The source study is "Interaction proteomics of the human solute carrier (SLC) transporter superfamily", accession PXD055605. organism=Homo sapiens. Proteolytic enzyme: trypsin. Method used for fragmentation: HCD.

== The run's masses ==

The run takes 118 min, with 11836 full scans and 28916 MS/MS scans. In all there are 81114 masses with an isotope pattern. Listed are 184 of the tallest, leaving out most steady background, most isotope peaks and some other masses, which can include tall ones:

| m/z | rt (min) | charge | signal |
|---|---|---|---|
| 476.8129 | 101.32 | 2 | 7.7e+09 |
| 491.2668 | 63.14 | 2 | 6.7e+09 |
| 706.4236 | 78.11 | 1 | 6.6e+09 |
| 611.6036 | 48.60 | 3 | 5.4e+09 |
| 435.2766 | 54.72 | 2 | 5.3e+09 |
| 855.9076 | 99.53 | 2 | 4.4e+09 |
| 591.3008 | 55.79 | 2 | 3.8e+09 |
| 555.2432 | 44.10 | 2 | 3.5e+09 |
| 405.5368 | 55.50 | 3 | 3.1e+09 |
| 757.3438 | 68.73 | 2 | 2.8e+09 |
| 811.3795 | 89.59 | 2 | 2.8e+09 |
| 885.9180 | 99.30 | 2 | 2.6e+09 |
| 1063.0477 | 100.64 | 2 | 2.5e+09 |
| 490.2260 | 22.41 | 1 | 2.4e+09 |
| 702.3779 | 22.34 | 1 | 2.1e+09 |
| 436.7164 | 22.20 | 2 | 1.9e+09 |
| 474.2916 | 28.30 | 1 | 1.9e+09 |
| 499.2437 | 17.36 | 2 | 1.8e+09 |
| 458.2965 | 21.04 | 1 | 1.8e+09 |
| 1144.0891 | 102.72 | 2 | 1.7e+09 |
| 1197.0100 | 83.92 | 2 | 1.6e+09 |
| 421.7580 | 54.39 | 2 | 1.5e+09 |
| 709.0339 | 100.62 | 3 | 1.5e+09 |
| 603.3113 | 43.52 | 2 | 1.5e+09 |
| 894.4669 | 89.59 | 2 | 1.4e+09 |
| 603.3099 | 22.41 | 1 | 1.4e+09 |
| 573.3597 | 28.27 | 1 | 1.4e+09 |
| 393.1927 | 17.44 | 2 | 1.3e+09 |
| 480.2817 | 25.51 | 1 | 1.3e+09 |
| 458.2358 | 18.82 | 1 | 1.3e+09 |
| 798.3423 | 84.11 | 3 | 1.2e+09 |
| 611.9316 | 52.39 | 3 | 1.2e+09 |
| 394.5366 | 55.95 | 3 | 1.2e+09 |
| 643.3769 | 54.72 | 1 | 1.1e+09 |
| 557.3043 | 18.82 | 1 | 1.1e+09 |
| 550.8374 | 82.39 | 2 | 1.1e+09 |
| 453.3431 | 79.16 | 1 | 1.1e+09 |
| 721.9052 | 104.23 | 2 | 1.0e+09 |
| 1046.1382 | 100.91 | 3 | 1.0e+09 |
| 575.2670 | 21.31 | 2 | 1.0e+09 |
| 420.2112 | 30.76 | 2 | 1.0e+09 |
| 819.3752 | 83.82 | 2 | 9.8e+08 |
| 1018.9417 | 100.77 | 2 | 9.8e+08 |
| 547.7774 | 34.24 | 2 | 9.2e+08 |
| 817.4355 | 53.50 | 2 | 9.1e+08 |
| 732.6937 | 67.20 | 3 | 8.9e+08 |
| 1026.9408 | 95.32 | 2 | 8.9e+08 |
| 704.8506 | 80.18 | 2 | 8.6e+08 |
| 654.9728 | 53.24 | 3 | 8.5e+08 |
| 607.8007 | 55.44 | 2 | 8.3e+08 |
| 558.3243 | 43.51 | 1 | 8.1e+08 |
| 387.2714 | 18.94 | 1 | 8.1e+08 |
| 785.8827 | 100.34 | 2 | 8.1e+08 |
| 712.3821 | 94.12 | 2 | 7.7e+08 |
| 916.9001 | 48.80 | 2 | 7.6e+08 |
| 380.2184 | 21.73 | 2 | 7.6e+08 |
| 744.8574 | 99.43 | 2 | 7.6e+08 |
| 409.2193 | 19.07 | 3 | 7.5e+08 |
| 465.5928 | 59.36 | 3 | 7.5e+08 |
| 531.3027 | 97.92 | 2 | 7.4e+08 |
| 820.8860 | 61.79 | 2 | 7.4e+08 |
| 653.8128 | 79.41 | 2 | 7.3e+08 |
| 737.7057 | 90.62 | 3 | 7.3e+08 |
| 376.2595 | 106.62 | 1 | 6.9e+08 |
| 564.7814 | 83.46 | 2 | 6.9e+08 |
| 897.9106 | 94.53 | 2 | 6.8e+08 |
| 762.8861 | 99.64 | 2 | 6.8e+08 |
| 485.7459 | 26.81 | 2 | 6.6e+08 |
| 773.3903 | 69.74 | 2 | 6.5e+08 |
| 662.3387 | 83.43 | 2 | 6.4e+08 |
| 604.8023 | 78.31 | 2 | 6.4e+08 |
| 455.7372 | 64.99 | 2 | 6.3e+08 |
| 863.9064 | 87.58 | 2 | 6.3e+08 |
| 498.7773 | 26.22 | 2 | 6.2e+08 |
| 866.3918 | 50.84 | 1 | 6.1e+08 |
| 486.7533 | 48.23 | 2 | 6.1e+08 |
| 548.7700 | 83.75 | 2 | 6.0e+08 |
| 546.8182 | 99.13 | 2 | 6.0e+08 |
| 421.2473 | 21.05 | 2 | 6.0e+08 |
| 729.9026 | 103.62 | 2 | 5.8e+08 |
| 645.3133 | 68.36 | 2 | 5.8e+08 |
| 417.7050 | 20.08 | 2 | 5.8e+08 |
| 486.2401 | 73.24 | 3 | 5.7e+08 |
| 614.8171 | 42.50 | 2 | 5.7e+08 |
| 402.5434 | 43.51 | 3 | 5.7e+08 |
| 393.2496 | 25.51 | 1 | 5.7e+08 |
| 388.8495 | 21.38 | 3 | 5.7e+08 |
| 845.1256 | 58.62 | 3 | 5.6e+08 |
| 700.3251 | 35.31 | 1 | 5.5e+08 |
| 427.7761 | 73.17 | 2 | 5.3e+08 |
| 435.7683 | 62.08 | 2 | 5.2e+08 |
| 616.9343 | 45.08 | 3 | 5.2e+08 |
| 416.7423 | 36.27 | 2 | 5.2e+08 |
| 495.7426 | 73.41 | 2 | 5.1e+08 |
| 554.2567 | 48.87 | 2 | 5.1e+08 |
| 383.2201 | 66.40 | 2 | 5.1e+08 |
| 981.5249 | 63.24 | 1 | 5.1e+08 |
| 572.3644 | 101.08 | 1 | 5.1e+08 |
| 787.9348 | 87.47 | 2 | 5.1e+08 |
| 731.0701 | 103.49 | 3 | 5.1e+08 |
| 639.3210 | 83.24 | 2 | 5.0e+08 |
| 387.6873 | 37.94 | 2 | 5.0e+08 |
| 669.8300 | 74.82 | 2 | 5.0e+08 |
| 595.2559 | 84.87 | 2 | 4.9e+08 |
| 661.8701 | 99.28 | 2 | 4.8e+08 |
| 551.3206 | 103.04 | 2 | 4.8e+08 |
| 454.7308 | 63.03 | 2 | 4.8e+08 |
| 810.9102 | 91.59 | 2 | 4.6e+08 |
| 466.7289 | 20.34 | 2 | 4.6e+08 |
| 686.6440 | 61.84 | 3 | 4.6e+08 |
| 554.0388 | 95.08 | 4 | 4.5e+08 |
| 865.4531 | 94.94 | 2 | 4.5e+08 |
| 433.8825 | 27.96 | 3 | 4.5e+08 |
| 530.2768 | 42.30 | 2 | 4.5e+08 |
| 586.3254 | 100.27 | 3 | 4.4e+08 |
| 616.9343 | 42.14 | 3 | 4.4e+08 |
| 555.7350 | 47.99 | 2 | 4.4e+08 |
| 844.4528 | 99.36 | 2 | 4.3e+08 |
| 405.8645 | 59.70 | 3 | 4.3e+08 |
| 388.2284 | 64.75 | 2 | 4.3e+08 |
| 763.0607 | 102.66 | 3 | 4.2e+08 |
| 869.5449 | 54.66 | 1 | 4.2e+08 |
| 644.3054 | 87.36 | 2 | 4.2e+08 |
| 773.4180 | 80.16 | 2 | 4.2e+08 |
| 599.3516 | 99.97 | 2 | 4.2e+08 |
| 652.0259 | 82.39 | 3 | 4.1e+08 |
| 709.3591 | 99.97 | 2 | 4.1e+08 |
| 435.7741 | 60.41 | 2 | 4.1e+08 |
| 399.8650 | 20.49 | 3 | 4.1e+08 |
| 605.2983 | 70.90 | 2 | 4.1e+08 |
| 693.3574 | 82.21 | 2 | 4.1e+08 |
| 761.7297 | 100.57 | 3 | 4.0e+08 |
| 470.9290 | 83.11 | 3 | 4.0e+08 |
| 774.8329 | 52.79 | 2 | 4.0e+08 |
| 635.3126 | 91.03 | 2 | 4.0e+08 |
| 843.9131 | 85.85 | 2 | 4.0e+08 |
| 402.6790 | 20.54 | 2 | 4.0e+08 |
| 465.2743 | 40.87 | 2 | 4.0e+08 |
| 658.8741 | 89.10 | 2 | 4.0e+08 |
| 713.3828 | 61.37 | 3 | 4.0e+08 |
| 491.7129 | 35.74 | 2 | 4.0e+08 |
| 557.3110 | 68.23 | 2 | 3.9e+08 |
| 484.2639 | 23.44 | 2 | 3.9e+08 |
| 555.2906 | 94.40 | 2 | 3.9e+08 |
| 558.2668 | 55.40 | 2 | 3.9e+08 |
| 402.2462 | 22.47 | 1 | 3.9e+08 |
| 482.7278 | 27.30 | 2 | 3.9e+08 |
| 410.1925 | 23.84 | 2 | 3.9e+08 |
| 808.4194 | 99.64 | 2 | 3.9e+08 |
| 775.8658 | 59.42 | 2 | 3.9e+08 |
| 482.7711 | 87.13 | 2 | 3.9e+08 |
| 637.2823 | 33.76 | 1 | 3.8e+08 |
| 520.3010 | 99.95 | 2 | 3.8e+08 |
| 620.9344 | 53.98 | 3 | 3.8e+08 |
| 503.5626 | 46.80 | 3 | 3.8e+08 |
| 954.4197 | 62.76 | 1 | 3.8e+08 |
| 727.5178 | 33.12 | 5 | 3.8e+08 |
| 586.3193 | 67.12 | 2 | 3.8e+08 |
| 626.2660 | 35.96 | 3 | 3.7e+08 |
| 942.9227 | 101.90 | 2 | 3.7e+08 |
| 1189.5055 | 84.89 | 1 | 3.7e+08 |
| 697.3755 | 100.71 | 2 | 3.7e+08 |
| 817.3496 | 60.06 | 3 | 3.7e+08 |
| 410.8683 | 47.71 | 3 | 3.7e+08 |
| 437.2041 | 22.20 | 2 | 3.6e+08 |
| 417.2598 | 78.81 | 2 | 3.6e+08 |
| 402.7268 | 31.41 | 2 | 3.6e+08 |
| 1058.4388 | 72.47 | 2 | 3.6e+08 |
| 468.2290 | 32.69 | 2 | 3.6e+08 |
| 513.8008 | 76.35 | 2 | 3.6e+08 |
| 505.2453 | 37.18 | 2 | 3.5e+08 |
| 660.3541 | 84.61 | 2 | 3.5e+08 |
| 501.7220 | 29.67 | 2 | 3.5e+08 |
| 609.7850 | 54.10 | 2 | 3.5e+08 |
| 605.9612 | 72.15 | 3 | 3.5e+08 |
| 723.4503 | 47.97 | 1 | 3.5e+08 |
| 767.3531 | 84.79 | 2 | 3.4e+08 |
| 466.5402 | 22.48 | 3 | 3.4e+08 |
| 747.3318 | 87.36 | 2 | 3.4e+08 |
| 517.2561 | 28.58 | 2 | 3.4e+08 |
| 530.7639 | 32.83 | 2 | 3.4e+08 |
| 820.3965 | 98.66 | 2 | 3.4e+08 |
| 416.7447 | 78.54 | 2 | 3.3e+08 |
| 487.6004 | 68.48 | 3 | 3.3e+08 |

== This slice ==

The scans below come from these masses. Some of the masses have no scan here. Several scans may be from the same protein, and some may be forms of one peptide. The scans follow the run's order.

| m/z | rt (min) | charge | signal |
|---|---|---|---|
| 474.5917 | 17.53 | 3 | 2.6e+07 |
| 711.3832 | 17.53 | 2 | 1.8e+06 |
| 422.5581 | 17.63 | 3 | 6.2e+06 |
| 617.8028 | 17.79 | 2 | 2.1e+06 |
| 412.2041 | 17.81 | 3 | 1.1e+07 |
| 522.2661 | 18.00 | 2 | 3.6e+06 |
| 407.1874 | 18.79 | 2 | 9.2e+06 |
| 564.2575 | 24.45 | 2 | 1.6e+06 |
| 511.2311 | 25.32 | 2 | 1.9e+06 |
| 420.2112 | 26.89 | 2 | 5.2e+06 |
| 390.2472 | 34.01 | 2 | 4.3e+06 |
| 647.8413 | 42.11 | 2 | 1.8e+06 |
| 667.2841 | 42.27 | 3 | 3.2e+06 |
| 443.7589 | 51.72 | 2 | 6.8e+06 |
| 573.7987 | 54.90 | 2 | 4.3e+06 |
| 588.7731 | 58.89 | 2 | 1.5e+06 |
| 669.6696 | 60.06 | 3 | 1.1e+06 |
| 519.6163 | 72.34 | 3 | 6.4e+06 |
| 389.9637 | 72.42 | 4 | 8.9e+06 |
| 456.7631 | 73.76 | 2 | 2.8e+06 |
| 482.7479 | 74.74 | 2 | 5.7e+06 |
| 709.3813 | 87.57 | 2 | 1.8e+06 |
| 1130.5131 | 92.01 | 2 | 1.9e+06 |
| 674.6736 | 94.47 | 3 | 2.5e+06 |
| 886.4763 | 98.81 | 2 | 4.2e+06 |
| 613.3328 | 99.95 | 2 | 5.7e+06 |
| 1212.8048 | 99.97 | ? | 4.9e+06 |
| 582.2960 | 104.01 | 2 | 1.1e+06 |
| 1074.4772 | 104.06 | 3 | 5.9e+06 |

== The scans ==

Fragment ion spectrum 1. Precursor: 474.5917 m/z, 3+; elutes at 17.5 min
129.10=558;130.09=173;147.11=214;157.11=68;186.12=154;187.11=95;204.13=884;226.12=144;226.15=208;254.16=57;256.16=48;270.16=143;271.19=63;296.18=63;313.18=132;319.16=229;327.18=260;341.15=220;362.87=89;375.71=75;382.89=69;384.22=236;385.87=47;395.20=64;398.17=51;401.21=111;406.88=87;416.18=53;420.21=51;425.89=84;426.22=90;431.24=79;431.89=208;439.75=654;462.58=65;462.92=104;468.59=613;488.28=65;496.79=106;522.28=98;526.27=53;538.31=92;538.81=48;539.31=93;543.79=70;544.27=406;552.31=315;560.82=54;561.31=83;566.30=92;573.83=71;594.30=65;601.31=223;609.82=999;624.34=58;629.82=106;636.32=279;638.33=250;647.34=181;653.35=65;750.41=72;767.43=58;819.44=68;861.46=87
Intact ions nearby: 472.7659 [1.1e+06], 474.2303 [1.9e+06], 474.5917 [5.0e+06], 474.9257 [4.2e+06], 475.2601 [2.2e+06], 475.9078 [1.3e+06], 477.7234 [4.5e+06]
Proposed sequence: RRPENPKPQDGK
Chance of being right: 99%
Fragment assignments: b10(2+) 609.82, y2 204.13, b7(2+) 439.75, precursor-H2O(3+) 468.59, y1-H2O 129.10, y5 544.27, b9(2+) 552.31, b5-NH3 636.32, b5(2+) 327.18, b11(2+) 638.33, y3 319.16, b10-NH3(2+) 601.31, internal PEN 341.15, y1 147.11, internal PK 226.15, y1-NH3 130.09, y2-H2O 186.12, internal PQ 226.12, b4(2+) 270.16, b11-NH3(2+) 629.82, b4-NH3 522.28, y2-NH3 187.11, b4 539.31, b7-NH3 861.46, b7-NH3(2+) 431.24, b6(2+) 375.71, b6 750.41, b9-NH3(2+) 543.79, b2(2+) 157.11, b8(2+) 488.28, b5 653.35, b2-NH3 296.18, internal RP 254.16, y5-H2O 526.27, internal PQDG 398.17

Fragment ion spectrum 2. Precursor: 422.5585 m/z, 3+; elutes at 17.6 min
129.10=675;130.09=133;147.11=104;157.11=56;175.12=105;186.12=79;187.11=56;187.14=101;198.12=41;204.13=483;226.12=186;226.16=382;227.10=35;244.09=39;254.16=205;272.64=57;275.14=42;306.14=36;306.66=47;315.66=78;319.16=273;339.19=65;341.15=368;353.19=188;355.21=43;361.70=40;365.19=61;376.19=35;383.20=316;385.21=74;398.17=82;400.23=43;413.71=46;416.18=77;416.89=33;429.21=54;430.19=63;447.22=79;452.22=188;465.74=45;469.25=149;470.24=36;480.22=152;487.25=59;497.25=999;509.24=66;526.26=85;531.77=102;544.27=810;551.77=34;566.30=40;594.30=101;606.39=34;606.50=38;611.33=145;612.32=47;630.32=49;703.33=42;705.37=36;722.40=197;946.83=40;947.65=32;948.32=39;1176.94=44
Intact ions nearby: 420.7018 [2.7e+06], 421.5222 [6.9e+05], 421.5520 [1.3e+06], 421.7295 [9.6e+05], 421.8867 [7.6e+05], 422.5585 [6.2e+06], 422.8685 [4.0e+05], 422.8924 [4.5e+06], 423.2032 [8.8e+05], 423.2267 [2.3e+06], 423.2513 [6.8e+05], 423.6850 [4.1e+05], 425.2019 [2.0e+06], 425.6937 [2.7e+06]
Compared with scan 1, the neutral mass is about 156.10 Da lighter. Shared peaks include that scan's y1, y2, y3 and y5. Shifted by that mass, divided by the ion's charge: that scan's b4 to 383.20 (b3 here), b5 to 497.25 (b4 here), b6 to 594.30 (b5 here), b7(2+) to 361.70 (b6(2+) here), b10(2+) to 531.77 (b9(2+) here).
Proposed sequence: RPENPKPQDGK
Chance of being right: 99%
Fragment assignments: b4 497.25, y5 544.27, y1-H2O 129.10, y2 204.13, internal PK 226.16, internal PEN 341.15, b3 383.20, y3 319.16, b2 254.16, b6 722.40, b6-NH3(2+) 353.19, internal PQ 226.12, b4-NH3 480.22, a4 469.25, y1-NH3 130.09, y1 147.11, b9(2+) 531.77, b5 594.30, y5-H2O 526.26, internal PQDG 398.17, y2-H2O 186.12, y4 447.22, y7(2+) 385.21, y4-NH3 430.19, b3-H2O 365.19, y5(2+) 272.64, y2-NH3 187.11, y4-H2O 429.21, b8-NH3(2+) 465.74, a3 355.21, internal PQ-CO 198.12, b6(2+) 361.70, internal PENPK 566.30, internal EN 244.09, b6-NH3 705.37, internal PE 227.10, b10-NH3(2+) 551.77

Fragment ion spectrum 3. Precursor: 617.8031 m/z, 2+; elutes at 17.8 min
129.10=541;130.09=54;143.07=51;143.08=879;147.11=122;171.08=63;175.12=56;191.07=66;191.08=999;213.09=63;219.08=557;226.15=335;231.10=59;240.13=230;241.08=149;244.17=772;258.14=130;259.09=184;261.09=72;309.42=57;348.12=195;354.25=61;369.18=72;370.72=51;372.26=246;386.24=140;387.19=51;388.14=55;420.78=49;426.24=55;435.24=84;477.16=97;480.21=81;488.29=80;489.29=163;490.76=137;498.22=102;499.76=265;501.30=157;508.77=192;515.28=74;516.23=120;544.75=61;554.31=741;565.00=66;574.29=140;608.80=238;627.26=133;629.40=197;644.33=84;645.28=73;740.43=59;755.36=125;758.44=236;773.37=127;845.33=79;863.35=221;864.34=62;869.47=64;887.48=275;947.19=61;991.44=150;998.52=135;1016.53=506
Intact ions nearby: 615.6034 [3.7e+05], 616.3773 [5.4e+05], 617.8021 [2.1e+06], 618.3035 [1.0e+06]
Proposed sequence: SMEEEKEKPK
Chance of being right: 99%
Fragment assignments: a2 191.08, y2 244.17, b2 219.08, y1-H2O 129.10, y8 1016.53, y2-H2O 226.15, y7 887.48, y8-H2O(2+) 499.76, y3 372.26, precursor-H2O(2+) 608.80, y6 758.44, internal EK-H2O 240.13, b7 863.35, y5 629.40, b3 348.12, y8(2+) 508.77, internal EE 259.09, y4 501.30, b8 991.44, internal EE-H2O 241.08, y9(2+) 574.29, internal KEK 386.24, y8-H2O 998.52, internal EK 258.14, y1 147.11, internal EEEK 516.23, b4 477.16, y7-H2O(2+) 435.24, b7-H2O 845.33, internal EKEK 515.28, internal EEK-H2O 369.18, internal ME 261.09, y7-H2O 869.47, y3-H2O 354.25, b9(2+) 544.75, internal EE-CO 231.10, y6-H2O 740.43, internal EEE 388.14, y1-NH3 130.09, y6-H2O(2+) 370.72, internal EEK 387.19

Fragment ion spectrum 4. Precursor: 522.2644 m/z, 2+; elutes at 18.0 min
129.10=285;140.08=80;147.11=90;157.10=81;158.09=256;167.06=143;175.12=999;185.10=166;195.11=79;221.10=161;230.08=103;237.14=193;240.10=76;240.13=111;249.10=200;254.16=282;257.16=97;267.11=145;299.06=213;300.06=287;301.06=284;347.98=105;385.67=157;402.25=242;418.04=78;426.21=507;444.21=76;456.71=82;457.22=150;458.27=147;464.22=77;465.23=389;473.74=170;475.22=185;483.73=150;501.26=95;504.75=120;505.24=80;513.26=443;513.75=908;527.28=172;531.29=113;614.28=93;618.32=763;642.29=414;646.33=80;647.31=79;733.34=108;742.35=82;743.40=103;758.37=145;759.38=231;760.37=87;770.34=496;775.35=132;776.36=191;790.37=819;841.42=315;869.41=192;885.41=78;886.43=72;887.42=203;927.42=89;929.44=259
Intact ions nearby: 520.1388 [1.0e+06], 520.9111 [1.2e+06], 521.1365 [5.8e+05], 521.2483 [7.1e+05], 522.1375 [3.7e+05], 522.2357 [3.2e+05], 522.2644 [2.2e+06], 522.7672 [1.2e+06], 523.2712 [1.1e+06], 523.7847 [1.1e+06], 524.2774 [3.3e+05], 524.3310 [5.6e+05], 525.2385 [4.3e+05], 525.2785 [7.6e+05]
Proposed sequence: PRGDSEQVR
Chance of being right: 99%
Fragment assignments: y1 175.12, precursor-NH3(2+) 513.75, y7 790.37, y5 618.32, b4 426.21, b7 770.34, precursor-H2O(2+) 513.26, b6 642.29, y8-NH3(2+) 465.23, b2 254.16, y8-NH3 929.44, y1-NH3 158.09, y3 402.25, b2-NH3 237.14, b8 869.41, y8(2+) 473.74, b7(2+) 385.67, y4 531.29, y6 733.34, y2-NH3 257.16, a7 742.35

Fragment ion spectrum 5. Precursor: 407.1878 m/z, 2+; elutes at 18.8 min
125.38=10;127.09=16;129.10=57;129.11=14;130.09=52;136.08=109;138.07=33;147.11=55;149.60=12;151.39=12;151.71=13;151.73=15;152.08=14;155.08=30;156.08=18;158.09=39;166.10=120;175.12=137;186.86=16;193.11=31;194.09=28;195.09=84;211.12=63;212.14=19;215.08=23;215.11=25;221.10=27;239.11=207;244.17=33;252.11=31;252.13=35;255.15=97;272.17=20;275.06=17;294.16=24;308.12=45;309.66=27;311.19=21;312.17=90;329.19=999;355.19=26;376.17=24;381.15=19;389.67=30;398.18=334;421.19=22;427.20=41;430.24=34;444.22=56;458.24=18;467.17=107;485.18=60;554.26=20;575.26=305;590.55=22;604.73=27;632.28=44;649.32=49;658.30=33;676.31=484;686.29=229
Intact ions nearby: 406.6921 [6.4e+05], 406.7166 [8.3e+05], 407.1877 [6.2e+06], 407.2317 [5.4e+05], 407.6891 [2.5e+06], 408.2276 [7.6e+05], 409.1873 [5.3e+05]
Proposed sequence: HTMDGPR
Chance of being right: 99%
Fragment assignments: y3 329.19, y6 676.31, precursor-H2O(2+) 398.18, y5 575.26, b2 239.11, y1 175.12, b4-H2O 467.17, y2-NH3 255.15, y3-NH3 312.17, a2 211.12, b4 485.18, y4 444.22, y4-NH3 427.20, y1-NH3 158.09, y6-H2O 658.30, internal GP 155.08, b2-H2O 221.10, y3-H2O 311.19, y2 272.17, internal GP-CO 127.09

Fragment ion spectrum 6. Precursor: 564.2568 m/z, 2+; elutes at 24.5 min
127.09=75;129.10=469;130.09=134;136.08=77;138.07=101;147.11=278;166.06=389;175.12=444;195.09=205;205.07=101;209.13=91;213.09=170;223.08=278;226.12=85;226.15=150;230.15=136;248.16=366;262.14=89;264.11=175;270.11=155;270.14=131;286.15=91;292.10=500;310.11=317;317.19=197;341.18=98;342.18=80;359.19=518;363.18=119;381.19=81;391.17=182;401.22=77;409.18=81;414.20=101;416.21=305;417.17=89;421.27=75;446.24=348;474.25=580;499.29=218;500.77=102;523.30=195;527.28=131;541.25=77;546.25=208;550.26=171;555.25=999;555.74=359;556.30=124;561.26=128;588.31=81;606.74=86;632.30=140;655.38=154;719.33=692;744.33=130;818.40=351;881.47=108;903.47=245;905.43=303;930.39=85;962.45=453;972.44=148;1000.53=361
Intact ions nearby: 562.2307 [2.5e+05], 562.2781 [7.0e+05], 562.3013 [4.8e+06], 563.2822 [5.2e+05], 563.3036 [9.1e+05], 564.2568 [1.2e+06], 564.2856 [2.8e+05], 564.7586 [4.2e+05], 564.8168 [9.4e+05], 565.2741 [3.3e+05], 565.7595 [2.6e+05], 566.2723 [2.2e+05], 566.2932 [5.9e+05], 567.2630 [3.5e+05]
Proposed sequence: [Formyl]-HGSVSADEAAR
Chance of being right: 90%
Fragment assignments: precursor-H2O(2+) 555.25, y7 719.33, b3-H2O 292.10, y10 962.45, y1 175.12, b1 166.06, precursor-NH3(2+) 555.74, y8 818.40, y4 446.24, b3 310.11, y9 905.43, b2 223.08, a2 195.09, y3 317.19, b4-H2O 391.17, y6 632.30, y5 561.26, a1 138.07, b2-H2O 205.07, b4 409.18, a4 381.19

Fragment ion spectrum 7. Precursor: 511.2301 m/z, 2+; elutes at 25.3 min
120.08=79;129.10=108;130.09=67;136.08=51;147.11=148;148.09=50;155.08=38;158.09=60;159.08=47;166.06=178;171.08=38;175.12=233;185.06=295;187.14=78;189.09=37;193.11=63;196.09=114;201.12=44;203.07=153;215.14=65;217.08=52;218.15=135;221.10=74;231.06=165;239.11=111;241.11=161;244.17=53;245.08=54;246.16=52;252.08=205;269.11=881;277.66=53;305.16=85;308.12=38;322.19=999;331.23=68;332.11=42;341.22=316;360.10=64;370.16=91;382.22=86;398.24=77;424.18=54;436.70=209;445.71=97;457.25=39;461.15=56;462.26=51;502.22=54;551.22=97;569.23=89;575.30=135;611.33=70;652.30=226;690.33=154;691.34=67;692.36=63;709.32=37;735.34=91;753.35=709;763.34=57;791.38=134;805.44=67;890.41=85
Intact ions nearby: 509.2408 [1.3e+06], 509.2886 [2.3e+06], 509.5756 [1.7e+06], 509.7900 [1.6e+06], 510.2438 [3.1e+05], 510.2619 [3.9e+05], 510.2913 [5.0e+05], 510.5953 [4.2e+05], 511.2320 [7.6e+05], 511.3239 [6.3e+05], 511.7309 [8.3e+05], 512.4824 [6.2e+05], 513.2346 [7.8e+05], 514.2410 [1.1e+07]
Proposed sequence: MHTSQDFR
Chance of being right: 99%
Fragment assignments: y2 322.19, b2 269.11, y6 753.35, y1 175.12, y5 652.30, y7-H2O(2+) 436.70, a2 241.11, internal HT 239.11, y7(2+) 445.71, b3 370.16, y6-H2O 735.34, y7 890.41, y2-NH3 305.16, F immonium 120.08, internal HT-H2O 221.10, y1-NH3 158.09, precursor-H2O(2+) 502.22, internal TS-H2O 171.08, internal TS 189.09

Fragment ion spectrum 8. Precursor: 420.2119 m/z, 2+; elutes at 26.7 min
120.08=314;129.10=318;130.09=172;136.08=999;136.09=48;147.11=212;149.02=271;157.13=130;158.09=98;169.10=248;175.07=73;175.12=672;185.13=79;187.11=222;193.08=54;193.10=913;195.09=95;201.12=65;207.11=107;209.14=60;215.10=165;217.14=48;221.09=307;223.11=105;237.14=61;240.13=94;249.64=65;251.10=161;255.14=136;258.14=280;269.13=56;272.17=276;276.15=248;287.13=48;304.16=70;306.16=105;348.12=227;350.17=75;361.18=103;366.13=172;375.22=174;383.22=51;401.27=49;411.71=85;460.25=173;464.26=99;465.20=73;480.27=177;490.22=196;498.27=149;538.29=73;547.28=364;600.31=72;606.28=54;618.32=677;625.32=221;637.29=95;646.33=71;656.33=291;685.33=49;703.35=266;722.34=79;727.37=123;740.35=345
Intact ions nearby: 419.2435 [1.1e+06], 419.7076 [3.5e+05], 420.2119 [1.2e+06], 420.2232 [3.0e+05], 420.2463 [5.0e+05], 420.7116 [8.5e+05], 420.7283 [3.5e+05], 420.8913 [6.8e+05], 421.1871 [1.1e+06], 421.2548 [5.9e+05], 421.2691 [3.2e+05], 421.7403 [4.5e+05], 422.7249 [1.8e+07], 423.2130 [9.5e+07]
Proposed sequence: VDSYVEK
Chance of being right: 99%
Fragment assignments: Y immonium 136.08, y6 740.35, y1-H2O 129.10, y2-H2O 258.14, y2 276.15, internal DSY-H2O 348.12, a2 187.11, y5 625.32, y1 147.11, y3 375.22, internal DSY 366.13, y1-NH3 130.09, b2 215.10, y6-H2O 722.34, internal SYV 350.17, b4 465.20, y4 538.29

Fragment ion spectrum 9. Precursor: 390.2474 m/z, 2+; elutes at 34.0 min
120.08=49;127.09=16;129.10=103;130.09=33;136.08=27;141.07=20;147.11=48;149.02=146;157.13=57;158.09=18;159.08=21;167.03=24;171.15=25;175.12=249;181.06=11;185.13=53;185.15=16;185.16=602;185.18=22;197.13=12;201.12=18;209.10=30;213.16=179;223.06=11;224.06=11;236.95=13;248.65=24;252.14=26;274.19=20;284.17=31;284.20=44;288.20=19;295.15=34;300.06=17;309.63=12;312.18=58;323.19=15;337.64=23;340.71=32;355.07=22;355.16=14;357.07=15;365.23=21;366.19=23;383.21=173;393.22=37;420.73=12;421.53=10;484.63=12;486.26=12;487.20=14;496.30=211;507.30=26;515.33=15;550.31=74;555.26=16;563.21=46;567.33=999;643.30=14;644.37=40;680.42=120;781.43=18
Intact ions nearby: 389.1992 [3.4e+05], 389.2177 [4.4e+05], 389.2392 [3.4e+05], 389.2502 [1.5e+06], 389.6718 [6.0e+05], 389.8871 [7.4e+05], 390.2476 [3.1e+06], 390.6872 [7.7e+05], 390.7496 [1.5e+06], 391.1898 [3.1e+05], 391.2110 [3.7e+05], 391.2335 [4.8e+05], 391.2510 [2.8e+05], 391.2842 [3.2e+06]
Proposed sequence: VIALAHR
Chance of being right: 99%
Fragment assignments: y5 567.33, a2 185.16, y1 175.12, y4 496.30, b2 213.16, y3 383.21, y6 680.42, y5-NH3 550.31, y2 312.18, internal IA-CO 157.13, internal IA 185.13, b3 284.20, internal ALAH 393.22, y2-NH3 295.15, y6(2+) 340.71, y5(2+) 284.17, internal AH 209.10, y4(2+) 248.65, y3-NH3 366.19, y1-NH3 158.09

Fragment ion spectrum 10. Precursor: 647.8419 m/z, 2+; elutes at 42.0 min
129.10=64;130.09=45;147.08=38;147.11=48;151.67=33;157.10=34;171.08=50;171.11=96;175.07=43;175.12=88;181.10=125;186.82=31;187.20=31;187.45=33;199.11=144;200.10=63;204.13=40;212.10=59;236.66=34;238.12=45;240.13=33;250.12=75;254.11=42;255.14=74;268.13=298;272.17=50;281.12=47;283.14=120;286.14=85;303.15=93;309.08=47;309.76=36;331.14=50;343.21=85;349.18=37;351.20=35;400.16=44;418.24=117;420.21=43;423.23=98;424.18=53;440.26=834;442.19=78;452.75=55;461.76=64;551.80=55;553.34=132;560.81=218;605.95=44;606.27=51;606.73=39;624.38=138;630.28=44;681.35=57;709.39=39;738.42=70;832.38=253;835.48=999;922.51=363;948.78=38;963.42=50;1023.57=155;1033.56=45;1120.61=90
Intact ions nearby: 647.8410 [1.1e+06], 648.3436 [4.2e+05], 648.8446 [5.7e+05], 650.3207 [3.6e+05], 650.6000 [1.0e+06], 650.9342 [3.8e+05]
Proposed sequence: SSPTSPNALPPAR
Chance of being right: 98%
Fragment assignments: y8 835.48, y4 440.26, y9 922.51, internal SPT-H2O 268.13, y11(2+) 560.81, y10 1023.57, internal PT 199.11, y6 624.38, y5 553.34, internal PT-H2O 181.10, internal PNA 283.14, y8(2+) 418.24, y4-NH3 423.23, internal PT-CO 171.11, y11 1120.61, y1 175.12, y3 343.21, internal SPT 286.14, b5-H2O 442.19, y7 738.42, y9(2+) 461.76, internal PN 212.10, y9-H2O(2+) 452.75, y11-H2O(2+) 551.80, b2 175.07, b3-H2O 254.11, a2 147.08

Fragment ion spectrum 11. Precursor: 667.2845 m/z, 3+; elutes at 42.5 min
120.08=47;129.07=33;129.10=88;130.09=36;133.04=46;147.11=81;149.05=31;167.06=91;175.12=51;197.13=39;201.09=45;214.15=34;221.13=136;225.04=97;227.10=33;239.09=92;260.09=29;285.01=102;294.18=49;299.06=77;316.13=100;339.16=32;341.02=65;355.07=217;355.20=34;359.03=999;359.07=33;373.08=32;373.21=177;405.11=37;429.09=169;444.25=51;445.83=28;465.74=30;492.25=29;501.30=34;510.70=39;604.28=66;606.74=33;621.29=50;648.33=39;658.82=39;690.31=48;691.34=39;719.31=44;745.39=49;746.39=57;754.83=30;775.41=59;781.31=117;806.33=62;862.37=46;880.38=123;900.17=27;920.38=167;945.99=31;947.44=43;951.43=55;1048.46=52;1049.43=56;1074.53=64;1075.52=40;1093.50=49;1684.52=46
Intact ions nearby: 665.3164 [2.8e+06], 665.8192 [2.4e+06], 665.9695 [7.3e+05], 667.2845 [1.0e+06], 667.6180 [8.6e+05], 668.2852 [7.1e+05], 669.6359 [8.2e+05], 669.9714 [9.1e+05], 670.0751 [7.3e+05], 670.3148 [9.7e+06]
Proposed sequence: KTFDEC[Carbamidomethyl]VAEGGSDC[Carbamidomethyl]APEK
Chance of being right: 99%
Fragment assignments: y3 373.21, y9 920.38, b7 880.38, b6 781.31, y1-H2O 129.10, y1 147.11, y5 604.28, y7 806.33, y10 1049.43, b8 951.43, y4 444.25, b5 621.29, F immonium 120.08, C(cam) immonium 133.04, b7-H2O 862.37, y6 719.31, internal DEC[Carbamidomethyl] 405.11, y1-NH3 130.09, y3-H2O 355.20, b4 492.25, internal GSD 260.09

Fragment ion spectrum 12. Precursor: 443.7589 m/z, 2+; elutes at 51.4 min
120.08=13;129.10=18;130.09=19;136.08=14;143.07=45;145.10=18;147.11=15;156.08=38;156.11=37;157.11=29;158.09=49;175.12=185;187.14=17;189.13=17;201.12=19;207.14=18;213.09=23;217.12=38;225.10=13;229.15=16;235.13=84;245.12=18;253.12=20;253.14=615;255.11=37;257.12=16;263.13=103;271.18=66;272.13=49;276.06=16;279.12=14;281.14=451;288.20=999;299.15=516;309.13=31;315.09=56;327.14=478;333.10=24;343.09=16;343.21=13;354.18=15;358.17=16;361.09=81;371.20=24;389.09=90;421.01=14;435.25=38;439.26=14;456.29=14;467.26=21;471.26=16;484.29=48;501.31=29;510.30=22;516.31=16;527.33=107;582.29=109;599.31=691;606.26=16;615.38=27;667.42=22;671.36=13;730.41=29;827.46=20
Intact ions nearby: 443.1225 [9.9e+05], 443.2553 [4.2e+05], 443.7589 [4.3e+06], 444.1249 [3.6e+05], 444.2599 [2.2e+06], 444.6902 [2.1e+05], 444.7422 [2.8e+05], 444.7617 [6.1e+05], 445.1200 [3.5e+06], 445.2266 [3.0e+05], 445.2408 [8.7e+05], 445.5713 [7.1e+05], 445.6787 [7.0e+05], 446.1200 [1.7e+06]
Proposed sequence: RDVLDLR
Chance of being right: 99%
Fragment assignments: y2 288.20, b5 599.31, y1 175.12, b5-NH3 582.29, y2-NH3 271.18, b2 272.13, y1-NH3 158.09, b4 484.29, precursor-NH3(2+) 435.25, b2-NH3 255.11, y1-H2O 157.11, y6 730.41, y5 615.38, b3 371.20, b4-NH3 467.26, y4 516.31, b3-NH3 354.18, a4 456.29, a3 343.21

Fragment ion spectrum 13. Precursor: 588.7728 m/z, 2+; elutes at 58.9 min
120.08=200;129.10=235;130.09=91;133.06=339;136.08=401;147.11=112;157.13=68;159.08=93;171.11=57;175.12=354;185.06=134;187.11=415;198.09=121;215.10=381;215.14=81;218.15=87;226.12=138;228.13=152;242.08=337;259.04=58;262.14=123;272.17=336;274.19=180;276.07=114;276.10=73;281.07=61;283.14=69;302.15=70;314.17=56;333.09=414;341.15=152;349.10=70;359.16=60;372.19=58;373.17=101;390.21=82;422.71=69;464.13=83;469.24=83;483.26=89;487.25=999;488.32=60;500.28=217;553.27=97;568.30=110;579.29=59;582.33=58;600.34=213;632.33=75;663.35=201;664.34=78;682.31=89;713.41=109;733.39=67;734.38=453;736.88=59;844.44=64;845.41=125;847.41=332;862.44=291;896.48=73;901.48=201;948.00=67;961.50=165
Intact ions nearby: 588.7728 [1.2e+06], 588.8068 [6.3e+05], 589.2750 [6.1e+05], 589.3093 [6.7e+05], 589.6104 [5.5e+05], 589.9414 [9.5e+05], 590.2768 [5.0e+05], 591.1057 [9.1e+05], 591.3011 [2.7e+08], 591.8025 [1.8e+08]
Proposed sequence: DC[Carbamidomethyl]GMILPQDK
Chance of being right: 99%
Fragment assignments: y4 487.25, b3 333.09, y1-H2O 129.10, y5 600.34, y8 901.48, internal PQD 341.15, y2 262.14, b2 276.07, y1 147.11, y6 713.41, y3-NH3 373.17, y1-NH3 130.09, b4 464.13, y4-H2O 469.24, internal GMI 302.15, internal C[Carbamidomethyl]GM 349.10, y5-H2O 582.33, y3-H2O 372.19
Another precursor seems to contribute: DVVQAYPEVR/2 at m/z 588.31, with y1 175.12, b2 215.10, y2 274.19, b3 314.17, y4 500.28, y5 663.35, y6 734.38, y7 862.44, y8 961.50

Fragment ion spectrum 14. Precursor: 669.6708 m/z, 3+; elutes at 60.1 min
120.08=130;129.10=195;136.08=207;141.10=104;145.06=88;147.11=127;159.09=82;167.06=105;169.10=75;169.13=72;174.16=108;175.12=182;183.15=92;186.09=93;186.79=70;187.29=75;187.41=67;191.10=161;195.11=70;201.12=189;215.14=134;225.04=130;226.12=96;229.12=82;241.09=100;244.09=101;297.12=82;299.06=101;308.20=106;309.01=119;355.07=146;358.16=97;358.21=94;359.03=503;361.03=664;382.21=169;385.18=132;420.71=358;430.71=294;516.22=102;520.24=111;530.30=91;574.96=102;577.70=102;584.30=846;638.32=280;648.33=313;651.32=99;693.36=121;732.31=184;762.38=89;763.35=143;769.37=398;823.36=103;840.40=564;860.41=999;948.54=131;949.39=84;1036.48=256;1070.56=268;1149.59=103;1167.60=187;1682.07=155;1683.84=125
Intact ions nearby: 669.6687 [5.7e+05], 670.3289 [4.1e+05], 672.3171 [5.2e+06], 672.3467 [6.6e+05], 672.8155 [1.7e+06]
Proposed sequence: APGVQGQMAPPLPDSEREK
Chance of being right: 98%
Fragment assignments: y7 860.41, y10(2+) 584.30, b9 840.40, b8 769.37, y5 648.33, y7(2+) 430.71, b7 638.32, y9 1070.56, y1-H2O 129.10, y10 1167.60, internal PGVQ 382.21, y6 763.35, y1 147.11, internal PPL 308.20, a2 141.10, y10-H2O 1149.59, b3 226.12, internal QG 186.09, b2 169.10, internal PP 195.11

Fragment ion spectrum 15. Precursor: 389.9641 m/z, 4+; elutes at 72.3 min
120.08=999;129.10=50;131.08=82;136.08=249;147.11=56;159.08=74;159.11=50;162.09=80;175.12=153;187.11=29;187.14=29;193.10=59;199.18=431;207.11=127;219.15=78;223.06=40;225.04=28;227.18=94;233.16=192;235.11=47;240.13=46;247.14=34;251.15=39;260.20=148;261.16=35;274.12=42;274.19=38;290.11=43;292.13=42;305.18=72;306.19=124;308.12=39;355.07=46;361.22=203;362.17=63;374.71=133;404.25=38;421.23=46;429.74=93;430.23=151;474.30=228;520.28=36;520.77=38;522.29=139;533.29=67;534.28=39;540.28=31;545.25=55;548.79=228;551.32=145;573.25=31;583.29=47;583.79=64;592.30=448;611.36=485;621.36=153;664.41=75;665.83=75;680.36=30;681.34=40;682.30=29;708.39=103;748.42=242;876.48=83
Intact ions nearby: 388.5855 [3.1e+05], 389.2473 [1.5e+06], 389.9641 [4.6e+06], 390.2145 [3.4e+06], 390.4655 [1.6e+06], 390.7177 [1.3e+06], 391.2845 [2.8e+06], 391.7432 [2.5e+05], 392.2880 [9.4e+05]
Proposed sequence: LLFSGYQHHLSVR
Chance of being right: 99%
Fragment assignments: F immonium 120.08, y5 611.36, y10(2+) 592.30, a2 199.18, Y immonium 136.08, y6 748.42, y4 474.30, y9(2+) 548.79, y3 361.22, internal LF-CO 233.16, y1 175.12, y7-NH3(2+) 430.23, y6(2+) 374.71, internal FS-CO 207.11, y5(2+) 306.19, b2 227.18, y7-H2O(2+) 429.74, y7 876.48, y11(2+) 665.83, y10-NH3(2+) 583.79, internal SV-CO 159.11, internal FS 235.11, y10-H2O(2+) 583.29, internal SGY-H2O 290.11, internal YQ 292.13, internal SGY 308.12, internal HL 251.15, y8(2+) isotope 520.77, y2 274.19, y8(2+) 520.28, internal LF 261.16, y9-NH3(2+) 540.28, internal SV 187.11

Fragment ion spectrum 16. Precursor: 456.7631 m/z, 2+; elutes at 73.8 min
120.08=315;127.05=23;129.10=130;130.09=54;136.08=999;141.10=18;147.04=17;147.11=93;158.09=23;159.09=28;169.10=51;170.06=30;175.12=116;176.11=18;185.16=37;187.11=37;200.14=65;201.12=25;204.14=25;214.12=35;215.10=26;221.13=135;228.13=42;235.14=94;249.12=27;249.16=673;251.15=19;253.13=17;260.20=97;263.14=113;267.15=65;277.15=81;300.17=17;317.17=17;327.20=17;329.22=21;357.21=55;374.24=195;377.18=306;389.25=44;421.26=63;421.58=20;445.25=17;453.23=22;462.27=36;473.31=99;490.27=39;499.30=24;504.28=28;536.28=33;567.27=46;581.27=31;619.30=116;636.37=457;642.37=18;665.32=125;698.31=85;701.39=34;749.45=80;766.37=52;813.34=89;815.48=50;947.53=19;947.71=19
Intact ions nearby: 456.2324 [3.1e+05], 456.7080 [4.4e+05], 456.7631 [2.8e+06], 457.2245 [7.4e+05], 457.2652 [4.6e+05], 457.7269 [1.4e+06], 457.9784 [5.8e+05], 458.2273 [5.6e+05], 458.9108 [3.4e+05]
Proposed sequence: YIYVNLK
Chance of being right: 99%
Fragment assignments: Y immonium 136.08, a2 249.16, y5 636.37, internal YVN 377.18, y3 374.24, y1-H2O 129.10, internal YV 263.14, y4 473.31, y2 260.20, internal YV-CO 235.14, y1 147.11, b2 277.15, y6 749.45, internal NL-CO 200.14, y3-NH3 357.21, y1-NH3 130.09, internal NL 228.13, internal IYVN 490.27, internal VN 214.12, internal VNL 327.20

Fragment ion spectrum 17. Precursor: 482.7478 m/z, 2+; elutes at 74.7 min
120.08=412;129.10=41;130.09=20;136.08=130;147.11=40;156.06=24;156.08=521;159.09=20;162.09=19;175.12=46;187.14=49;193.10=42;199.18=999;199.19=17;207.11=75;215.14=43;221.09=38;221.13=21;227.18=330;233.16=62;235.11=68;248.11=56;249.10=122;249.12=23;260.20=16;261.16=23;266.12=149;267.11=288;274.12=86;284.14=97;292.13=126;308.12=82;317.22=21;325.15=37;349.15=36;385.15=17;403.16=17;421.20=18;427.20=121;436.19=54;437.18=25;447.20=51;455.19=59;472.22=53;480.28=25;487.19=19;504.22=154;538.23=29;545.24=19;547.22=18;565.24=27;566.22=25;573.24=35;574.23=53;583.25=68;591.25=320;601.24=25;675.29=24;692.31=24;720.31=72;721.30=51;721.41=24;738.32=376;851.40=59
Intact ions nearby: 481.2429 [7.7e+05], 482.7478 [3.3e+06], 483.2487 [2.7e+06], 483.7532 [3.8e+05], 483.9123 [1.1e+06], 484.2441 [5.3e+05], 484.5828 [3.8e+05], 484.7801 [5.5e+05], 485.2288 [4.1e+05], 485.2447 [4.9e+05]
Relative to scan 15, this peptide measures about 592.35 Da lighter. Recurring here: scan 15's b2. Shifted by that mass: scan 15's y6 to 156.08 (y1 here), y7 to 284.14 (y2 here).
Proposed sequence: LLFSGYQH
Chance of being right: 99%
Fragment assignments: a2 199.18, y1 156.08, F immonium 120.08, y6 738.32, b2 227.18, y5 591.25, y2-NH3 267.11, y4 504.22, y2-H2O 266.12, Y immonium 136.08, internal YQ 292.13, y2 284.14, internal SGY 308.12, internal FS-CO 207.11, y6-H2O 720.31, internal FS 235.11, internal LF-CO 233.16, y7 851.40, internal FSGY 455.19, y5-NH3 574.23, y3 447.20, y6-NH3 721.30, internal GY-CO 193.10, internal GY 221.09, internal GYQ 349.15, y5-H2O 573.24, internal LF 261.16, y4-NH3 487.19

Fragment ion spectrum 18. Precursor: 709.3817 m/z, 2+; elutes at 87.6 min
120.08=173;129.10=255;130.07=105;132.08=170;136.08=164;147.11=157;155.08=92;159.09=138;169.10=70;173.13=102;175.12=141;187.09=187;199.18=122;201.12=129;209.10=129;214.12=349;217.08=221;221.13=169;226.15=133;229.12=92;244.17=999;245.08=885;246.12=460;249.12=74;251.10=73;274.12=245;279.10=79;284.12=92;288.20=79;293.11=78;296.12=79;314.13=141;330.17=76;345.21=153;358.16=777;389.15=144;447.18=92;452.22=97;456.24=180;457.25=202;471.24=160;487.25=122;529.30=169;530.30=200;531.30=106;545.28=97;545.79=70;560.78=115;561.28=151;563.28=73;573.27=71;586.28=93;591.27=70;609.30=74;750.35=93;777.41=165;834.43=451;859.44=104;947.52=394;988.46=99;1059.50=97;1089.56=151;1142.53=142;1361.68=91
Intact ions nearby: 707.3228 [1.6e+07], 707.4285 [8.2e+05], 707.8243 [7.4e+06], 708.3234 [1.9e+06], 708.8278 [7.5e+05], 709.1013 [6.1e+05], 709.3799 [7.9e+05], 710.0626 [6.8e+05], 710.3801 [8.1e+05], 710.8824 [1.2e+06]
Proposed sequence: DQ[Deamidated]LLLGPTYATPK
Chance of being right: 99%
Fragment assignments: y2 244.17, b2 245.08, b3 358.16, y8 834.43, y9 947.52, y1-H2O 129.10, a2 217.08, y7 777.41, Y immonium 136.08, b4 471.24, y1 147.11, y3 345.21, y2-H2O 226.15, internal GP 155.08, a3 330.17

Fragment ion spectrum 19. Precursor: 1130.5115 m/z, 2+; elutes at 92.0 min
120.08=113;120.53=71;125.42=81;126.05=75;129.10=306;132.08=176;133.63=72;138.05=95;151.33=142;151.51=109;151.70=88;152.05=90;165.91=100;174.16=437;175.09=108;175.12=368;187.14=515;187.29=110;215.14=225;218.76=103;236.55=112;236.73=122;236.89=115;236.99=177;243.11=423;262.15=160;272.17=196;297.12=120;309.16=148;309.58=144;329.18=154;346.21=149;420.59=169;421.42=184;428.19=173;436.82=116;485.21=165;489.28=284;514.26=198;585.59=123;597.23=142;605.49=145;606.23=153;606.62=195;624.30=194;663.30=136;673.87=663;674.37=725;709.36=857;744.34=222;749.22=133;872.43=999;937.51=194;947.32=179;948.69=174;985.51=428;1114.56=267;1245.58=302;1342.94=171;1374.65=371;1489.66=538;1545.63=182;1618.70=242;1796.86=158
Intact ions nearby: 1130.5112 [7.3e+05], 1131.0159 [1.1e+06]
Proposed sequence: TINQGQEDEMEIYGYNLSR
Chance of being right: 99%
Fragment assignments: y7 872.43, y6 709.36, y12 1489.66, a2 187.14, y8 985.51, internal NQ 243.11, y11 1374.65, y1 175.12, y10 1245.58, y4 489.28, y9 1114.56, y13 1618.70, b2 215.14, b5 514.26, b6-H2O 624.30, internal NQGQ 428.19, y2 262.15, b3 329.18

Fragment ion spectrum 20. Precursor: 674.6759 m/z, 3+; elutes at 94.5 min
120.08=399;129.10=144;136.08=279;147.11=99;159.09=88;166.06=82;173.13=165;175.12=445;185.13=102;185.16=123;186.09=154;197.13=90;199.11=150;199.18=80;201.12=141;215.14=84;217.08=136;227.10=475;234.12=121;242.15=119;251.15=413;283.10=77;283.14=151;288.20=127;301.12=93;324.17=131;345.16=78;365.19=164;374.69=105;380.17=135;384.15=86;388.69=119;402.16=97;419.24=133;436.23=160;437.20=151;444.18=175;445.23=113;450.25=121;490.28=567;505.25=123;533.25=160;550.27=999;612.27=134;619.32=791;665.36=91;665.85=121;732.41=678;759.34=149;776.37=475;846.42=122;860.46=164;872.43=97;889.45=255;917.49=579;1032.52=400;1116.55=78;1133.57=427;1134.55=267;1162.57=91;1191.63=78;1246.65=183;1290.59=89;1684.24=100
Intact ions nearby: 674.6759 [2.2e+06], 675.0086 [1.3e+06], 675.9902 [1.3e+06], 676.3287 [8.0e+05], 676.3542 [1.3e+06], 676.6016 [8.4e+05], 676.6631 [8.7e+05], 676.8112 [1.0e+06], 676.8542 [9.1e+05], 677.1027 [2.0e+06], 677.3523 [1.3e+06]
Proposed sequence: unassigned

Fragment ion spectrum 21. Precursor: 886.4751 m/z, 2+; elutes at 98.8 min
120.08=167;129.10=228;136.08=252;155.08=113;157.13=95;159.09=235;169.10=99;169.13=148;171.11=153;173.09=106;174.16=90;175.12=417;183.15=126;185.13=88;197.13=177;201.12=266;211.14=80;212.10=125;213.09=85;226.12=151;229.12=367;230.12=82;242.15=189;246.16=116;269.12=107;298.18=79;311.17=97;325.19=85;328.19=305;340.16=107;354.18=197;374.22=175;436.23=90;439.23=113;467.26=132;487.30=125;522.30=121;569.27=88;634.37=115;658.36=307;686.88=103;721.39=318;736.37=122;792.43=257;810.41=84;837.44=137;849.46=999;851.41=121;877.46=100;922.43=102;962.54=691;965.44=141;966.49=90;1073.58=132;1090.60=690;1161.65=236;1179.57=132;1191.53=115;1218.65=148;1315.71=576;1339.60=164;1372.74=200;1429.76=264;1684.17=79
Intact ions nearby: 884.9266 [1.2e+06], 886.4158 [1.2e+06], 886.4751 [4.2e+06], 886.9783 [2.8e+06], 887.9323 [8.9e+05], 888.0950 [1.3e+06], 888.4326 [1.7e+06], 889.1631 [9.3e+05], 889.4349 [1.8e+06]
Proposed sequence: LGATGGPGAQLGASFLQAR
Chance of being right: 99%
Fragment assignments: y8 849.46, y9 962.54, y10 1090.60, y13 1315.71, y1 175.12, y6 721.39, y13(2+) 658.36, y15 1429.76, y7 792.43, y11 1161.65, y14 1372.74, internal PGAQ 354.18, b3 242.15, y3 374.22, F immonium 120.08, b2 171.11, internal PGA 226.12, y12 1218.65, internal PGAQL 467.26, y10-NH3 1073.58, y4 487.30, internal GGP 212.10, y2 246.16, y5 634.37, internal GP 155.08, b6-H2O 439.23, internal GGPG 269.12, internal AT 173.09, y14(2+) 686.88, b4-H2O 325.19, b10 810.41, internal GAT 230.12

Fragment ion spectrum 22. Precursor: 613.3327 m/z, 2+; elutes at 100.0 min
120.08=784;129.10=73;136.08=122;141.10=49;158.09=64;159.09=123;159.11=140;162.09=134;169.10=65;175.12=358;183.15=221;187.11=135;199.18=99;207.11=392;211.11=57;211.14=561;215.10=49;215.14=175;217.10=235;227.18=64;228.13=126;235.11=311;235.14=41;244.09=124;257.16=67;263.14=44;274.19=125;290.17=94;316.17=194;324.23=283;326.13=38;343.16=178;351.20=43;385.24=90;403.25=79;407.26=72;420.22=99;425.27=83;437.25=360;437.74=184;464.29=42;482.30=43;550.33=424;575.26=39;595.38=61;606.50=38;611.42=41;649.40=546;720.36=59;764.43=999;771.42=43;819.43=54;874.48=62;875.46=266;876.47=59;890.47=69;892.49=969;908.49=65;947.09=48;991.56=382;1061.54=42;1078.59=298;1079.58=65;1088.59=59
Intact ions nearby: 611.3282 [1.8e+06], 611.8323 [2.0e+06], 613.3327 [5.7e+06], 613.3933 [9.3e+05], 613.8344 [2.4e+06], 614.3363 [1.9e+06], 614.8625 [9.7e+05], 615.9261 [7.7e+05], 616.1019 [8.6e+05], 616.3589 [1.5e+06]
Proposed sequence: FSVQDVIYVR
Chance of being right: 99%
Fragment assignments: y6 764.43, y7 892.49, F immonium 120.08, y5 649.40, y4 550.33, a2 207.11, y8 991.56, y3 437.25, y1 175.12, b2 235.11, y9 1078.59, y7-NH3 875.46, b2-H2O 217.10, b3-H2O 316.17, y7-H2O(2+) 437.74, internal VQD 343.16, internal SV-CO 159.11, internal SV 187.11, internal VQ 228.13, y2 274.19, internal QD 244.09, Y immonium 136.08, y3-NH3 420.22, y2-NH3 257.16, internal SV-H2O 169.10, y1-NH3 158.09, y7-H2O 874.48, internal DV 215.10, internal YV 263.14, internal YV-CO 235.14

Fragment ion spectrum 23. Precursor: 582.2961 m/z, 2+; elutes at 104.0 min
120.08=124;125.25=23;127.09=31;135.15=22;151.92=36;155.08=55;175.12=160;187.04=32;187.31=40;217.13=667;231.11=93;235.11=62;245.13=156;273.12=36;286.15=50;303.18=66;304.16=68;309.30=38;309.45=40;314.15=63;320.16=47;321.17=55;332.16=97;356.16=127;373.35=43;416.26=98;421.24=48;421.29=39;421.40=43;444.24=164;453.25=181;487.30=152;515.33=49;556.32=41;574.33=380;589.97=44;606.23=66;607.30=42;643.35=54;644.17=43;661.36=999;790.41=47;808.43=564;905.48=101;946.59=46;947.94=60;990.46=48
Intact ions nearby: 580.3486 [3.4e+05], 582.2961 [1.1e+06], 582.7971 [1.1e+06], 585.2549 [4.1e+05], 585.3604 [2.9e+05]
Proposed sequence: [Gln->pyro-Glu]-QFPFSSALQR
Chance of being right: 99%
Fragment assignments: y6 661.36, internal FP-CO 217.13, y7 808.43, y5 574.33, y8(2+) 453.25, y8-H2O(2+) 444.24, y1 175.12, internal FP 245.13, y4 487.30, b3 356.16, F immonium 120.08, y8 905.48, y3 416.26, internal PFS 332.16, a2 231.11, y2 303.18, internal PFS-H2O 314.15, internal FS 235.11, y6-H2O 643.35, y2-NH3 286.15, y7-H2O 790.41, y5-H2O 556.32

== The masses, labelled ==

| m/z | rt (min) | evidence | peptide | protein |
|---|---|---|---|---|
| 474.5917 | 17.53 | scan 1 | RRPENPKPQDGK | YBX1 |
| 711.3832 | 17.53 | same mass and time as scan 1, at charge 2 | RRPENPKPQDGK | YBX1 |
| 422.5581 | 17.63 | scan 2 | RPENPKPQDGK | YBX1 |
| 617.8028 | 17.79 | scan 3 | SMEEEKEKPK | AIG1 |
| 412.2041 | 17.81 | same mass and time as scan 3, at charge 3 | SMEEEKEKPK | AIG1 |
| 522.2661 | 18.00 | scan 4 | PRGDSEQVR | TSPAN15 |
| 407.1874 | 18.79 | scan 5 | HTMDGPR | HS2ST1 |
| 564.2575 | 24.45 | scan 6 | [Formyl]-HGSVSADEAAR | CLN6 |
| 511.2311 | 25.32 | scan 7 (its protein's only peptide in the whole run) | MHTSQDFR | CEBPZOS (rests on one peptide) |
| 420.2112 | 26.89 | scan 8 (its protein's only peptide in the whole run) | VDSYVEK | SLC39A8 (rests on one peptide) |
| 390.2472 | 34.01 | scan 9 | VIALAHR | ATP13A3 |
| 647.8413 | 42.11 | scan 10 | SSPTSPNALPPAR | NUP210 |
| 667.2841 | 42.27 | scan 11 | KTFDEC[Carbamidomethyl]VAEGGSDC[Carbamidomethyl]APEK | HS2ST1 |
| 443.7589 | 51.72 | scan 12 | RDVLDLR | NUP210 |
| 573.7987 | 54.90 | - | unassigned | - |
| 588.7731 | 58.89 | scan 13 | DC[Carbamidomethyl]GMILPQDK | ATP13A3 |
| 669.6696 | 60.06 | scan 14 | APGVQGQMAPPLPDSEREK | SLC38A10 |
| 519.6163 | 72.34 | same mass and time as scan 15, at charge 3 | LLFSGYQHHLSVR | CLN6 |
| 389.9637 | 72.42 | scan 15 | LLFSGYQHHLSVR | CLN6 |
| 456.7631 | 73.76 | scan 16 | YIYVNLK | TM9SF1 |
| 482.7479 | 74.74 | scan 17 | LLFSGYQH | CLN6 |
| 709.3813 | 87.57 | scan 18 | DQ[Deamidated]LLLGPTYATPK | HADHB |
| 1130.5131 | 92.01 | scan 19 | TINQGQEDEMEIYGYNLSR | ATP13A3 |
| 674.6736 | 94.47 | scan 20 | unassigned | - |
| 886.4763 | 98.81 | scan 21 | LGATGGPGAQLGASFLQAR | CLN6 |
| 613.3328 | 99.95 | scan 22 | FSVQDVIYVR | TSPAN15 |
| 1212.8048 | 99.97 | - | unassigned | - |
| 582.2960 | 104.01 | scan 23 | [Gln->pyro-Glu]-QFPFSSALQR | ATP13A3 (or a close relative) |
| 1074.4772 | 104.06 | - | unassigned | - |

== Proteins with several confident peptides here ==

- Scans 1 and 2: 2 peptides of Y-box-binding protein 1 (YBX1, P67809). These scans cover residues 290-301 of its 324 residues.
- Scans 4 and 22: 2 peptides of Tetraspanin-15 (TSPAN15, O95858). These scans cover residues 2-10 and 208-217 of its 294 residues.
- Scans 5 and 11: 2 peptides of Heparan sulfate 2-O-sulfotransferase 1 (HS2ST1, Q7LGA3). These scans cover residues 57-63 and 196-213 of its 356 residues.
- Scans 6, 15, 17 and 21: 4 peptides of Ceroid-lipofuscinosis neuronal protein 6 (CLN6, Q9NWW5). These scans cover residues 10-39 and 137-149 of its 311 residues.
- Scans 9, 13, 19 and 23: 4 peptides of Polyamine-transporting ATPase 13A3 (ATP13A3, Q9H7F0). These scans cover residues 8-26, 625-634, 685-691 and 761-770 of its 1226 residues. 1 of the peptides could also come from a close relative.
- Scans 10 and 12: 2 peptides of Nuclear pore membrane glycoprotein 210 (NUP210, Q8TEM1). These scans cover residues 1217-1223 and 1859-1871 of its 1887 residues.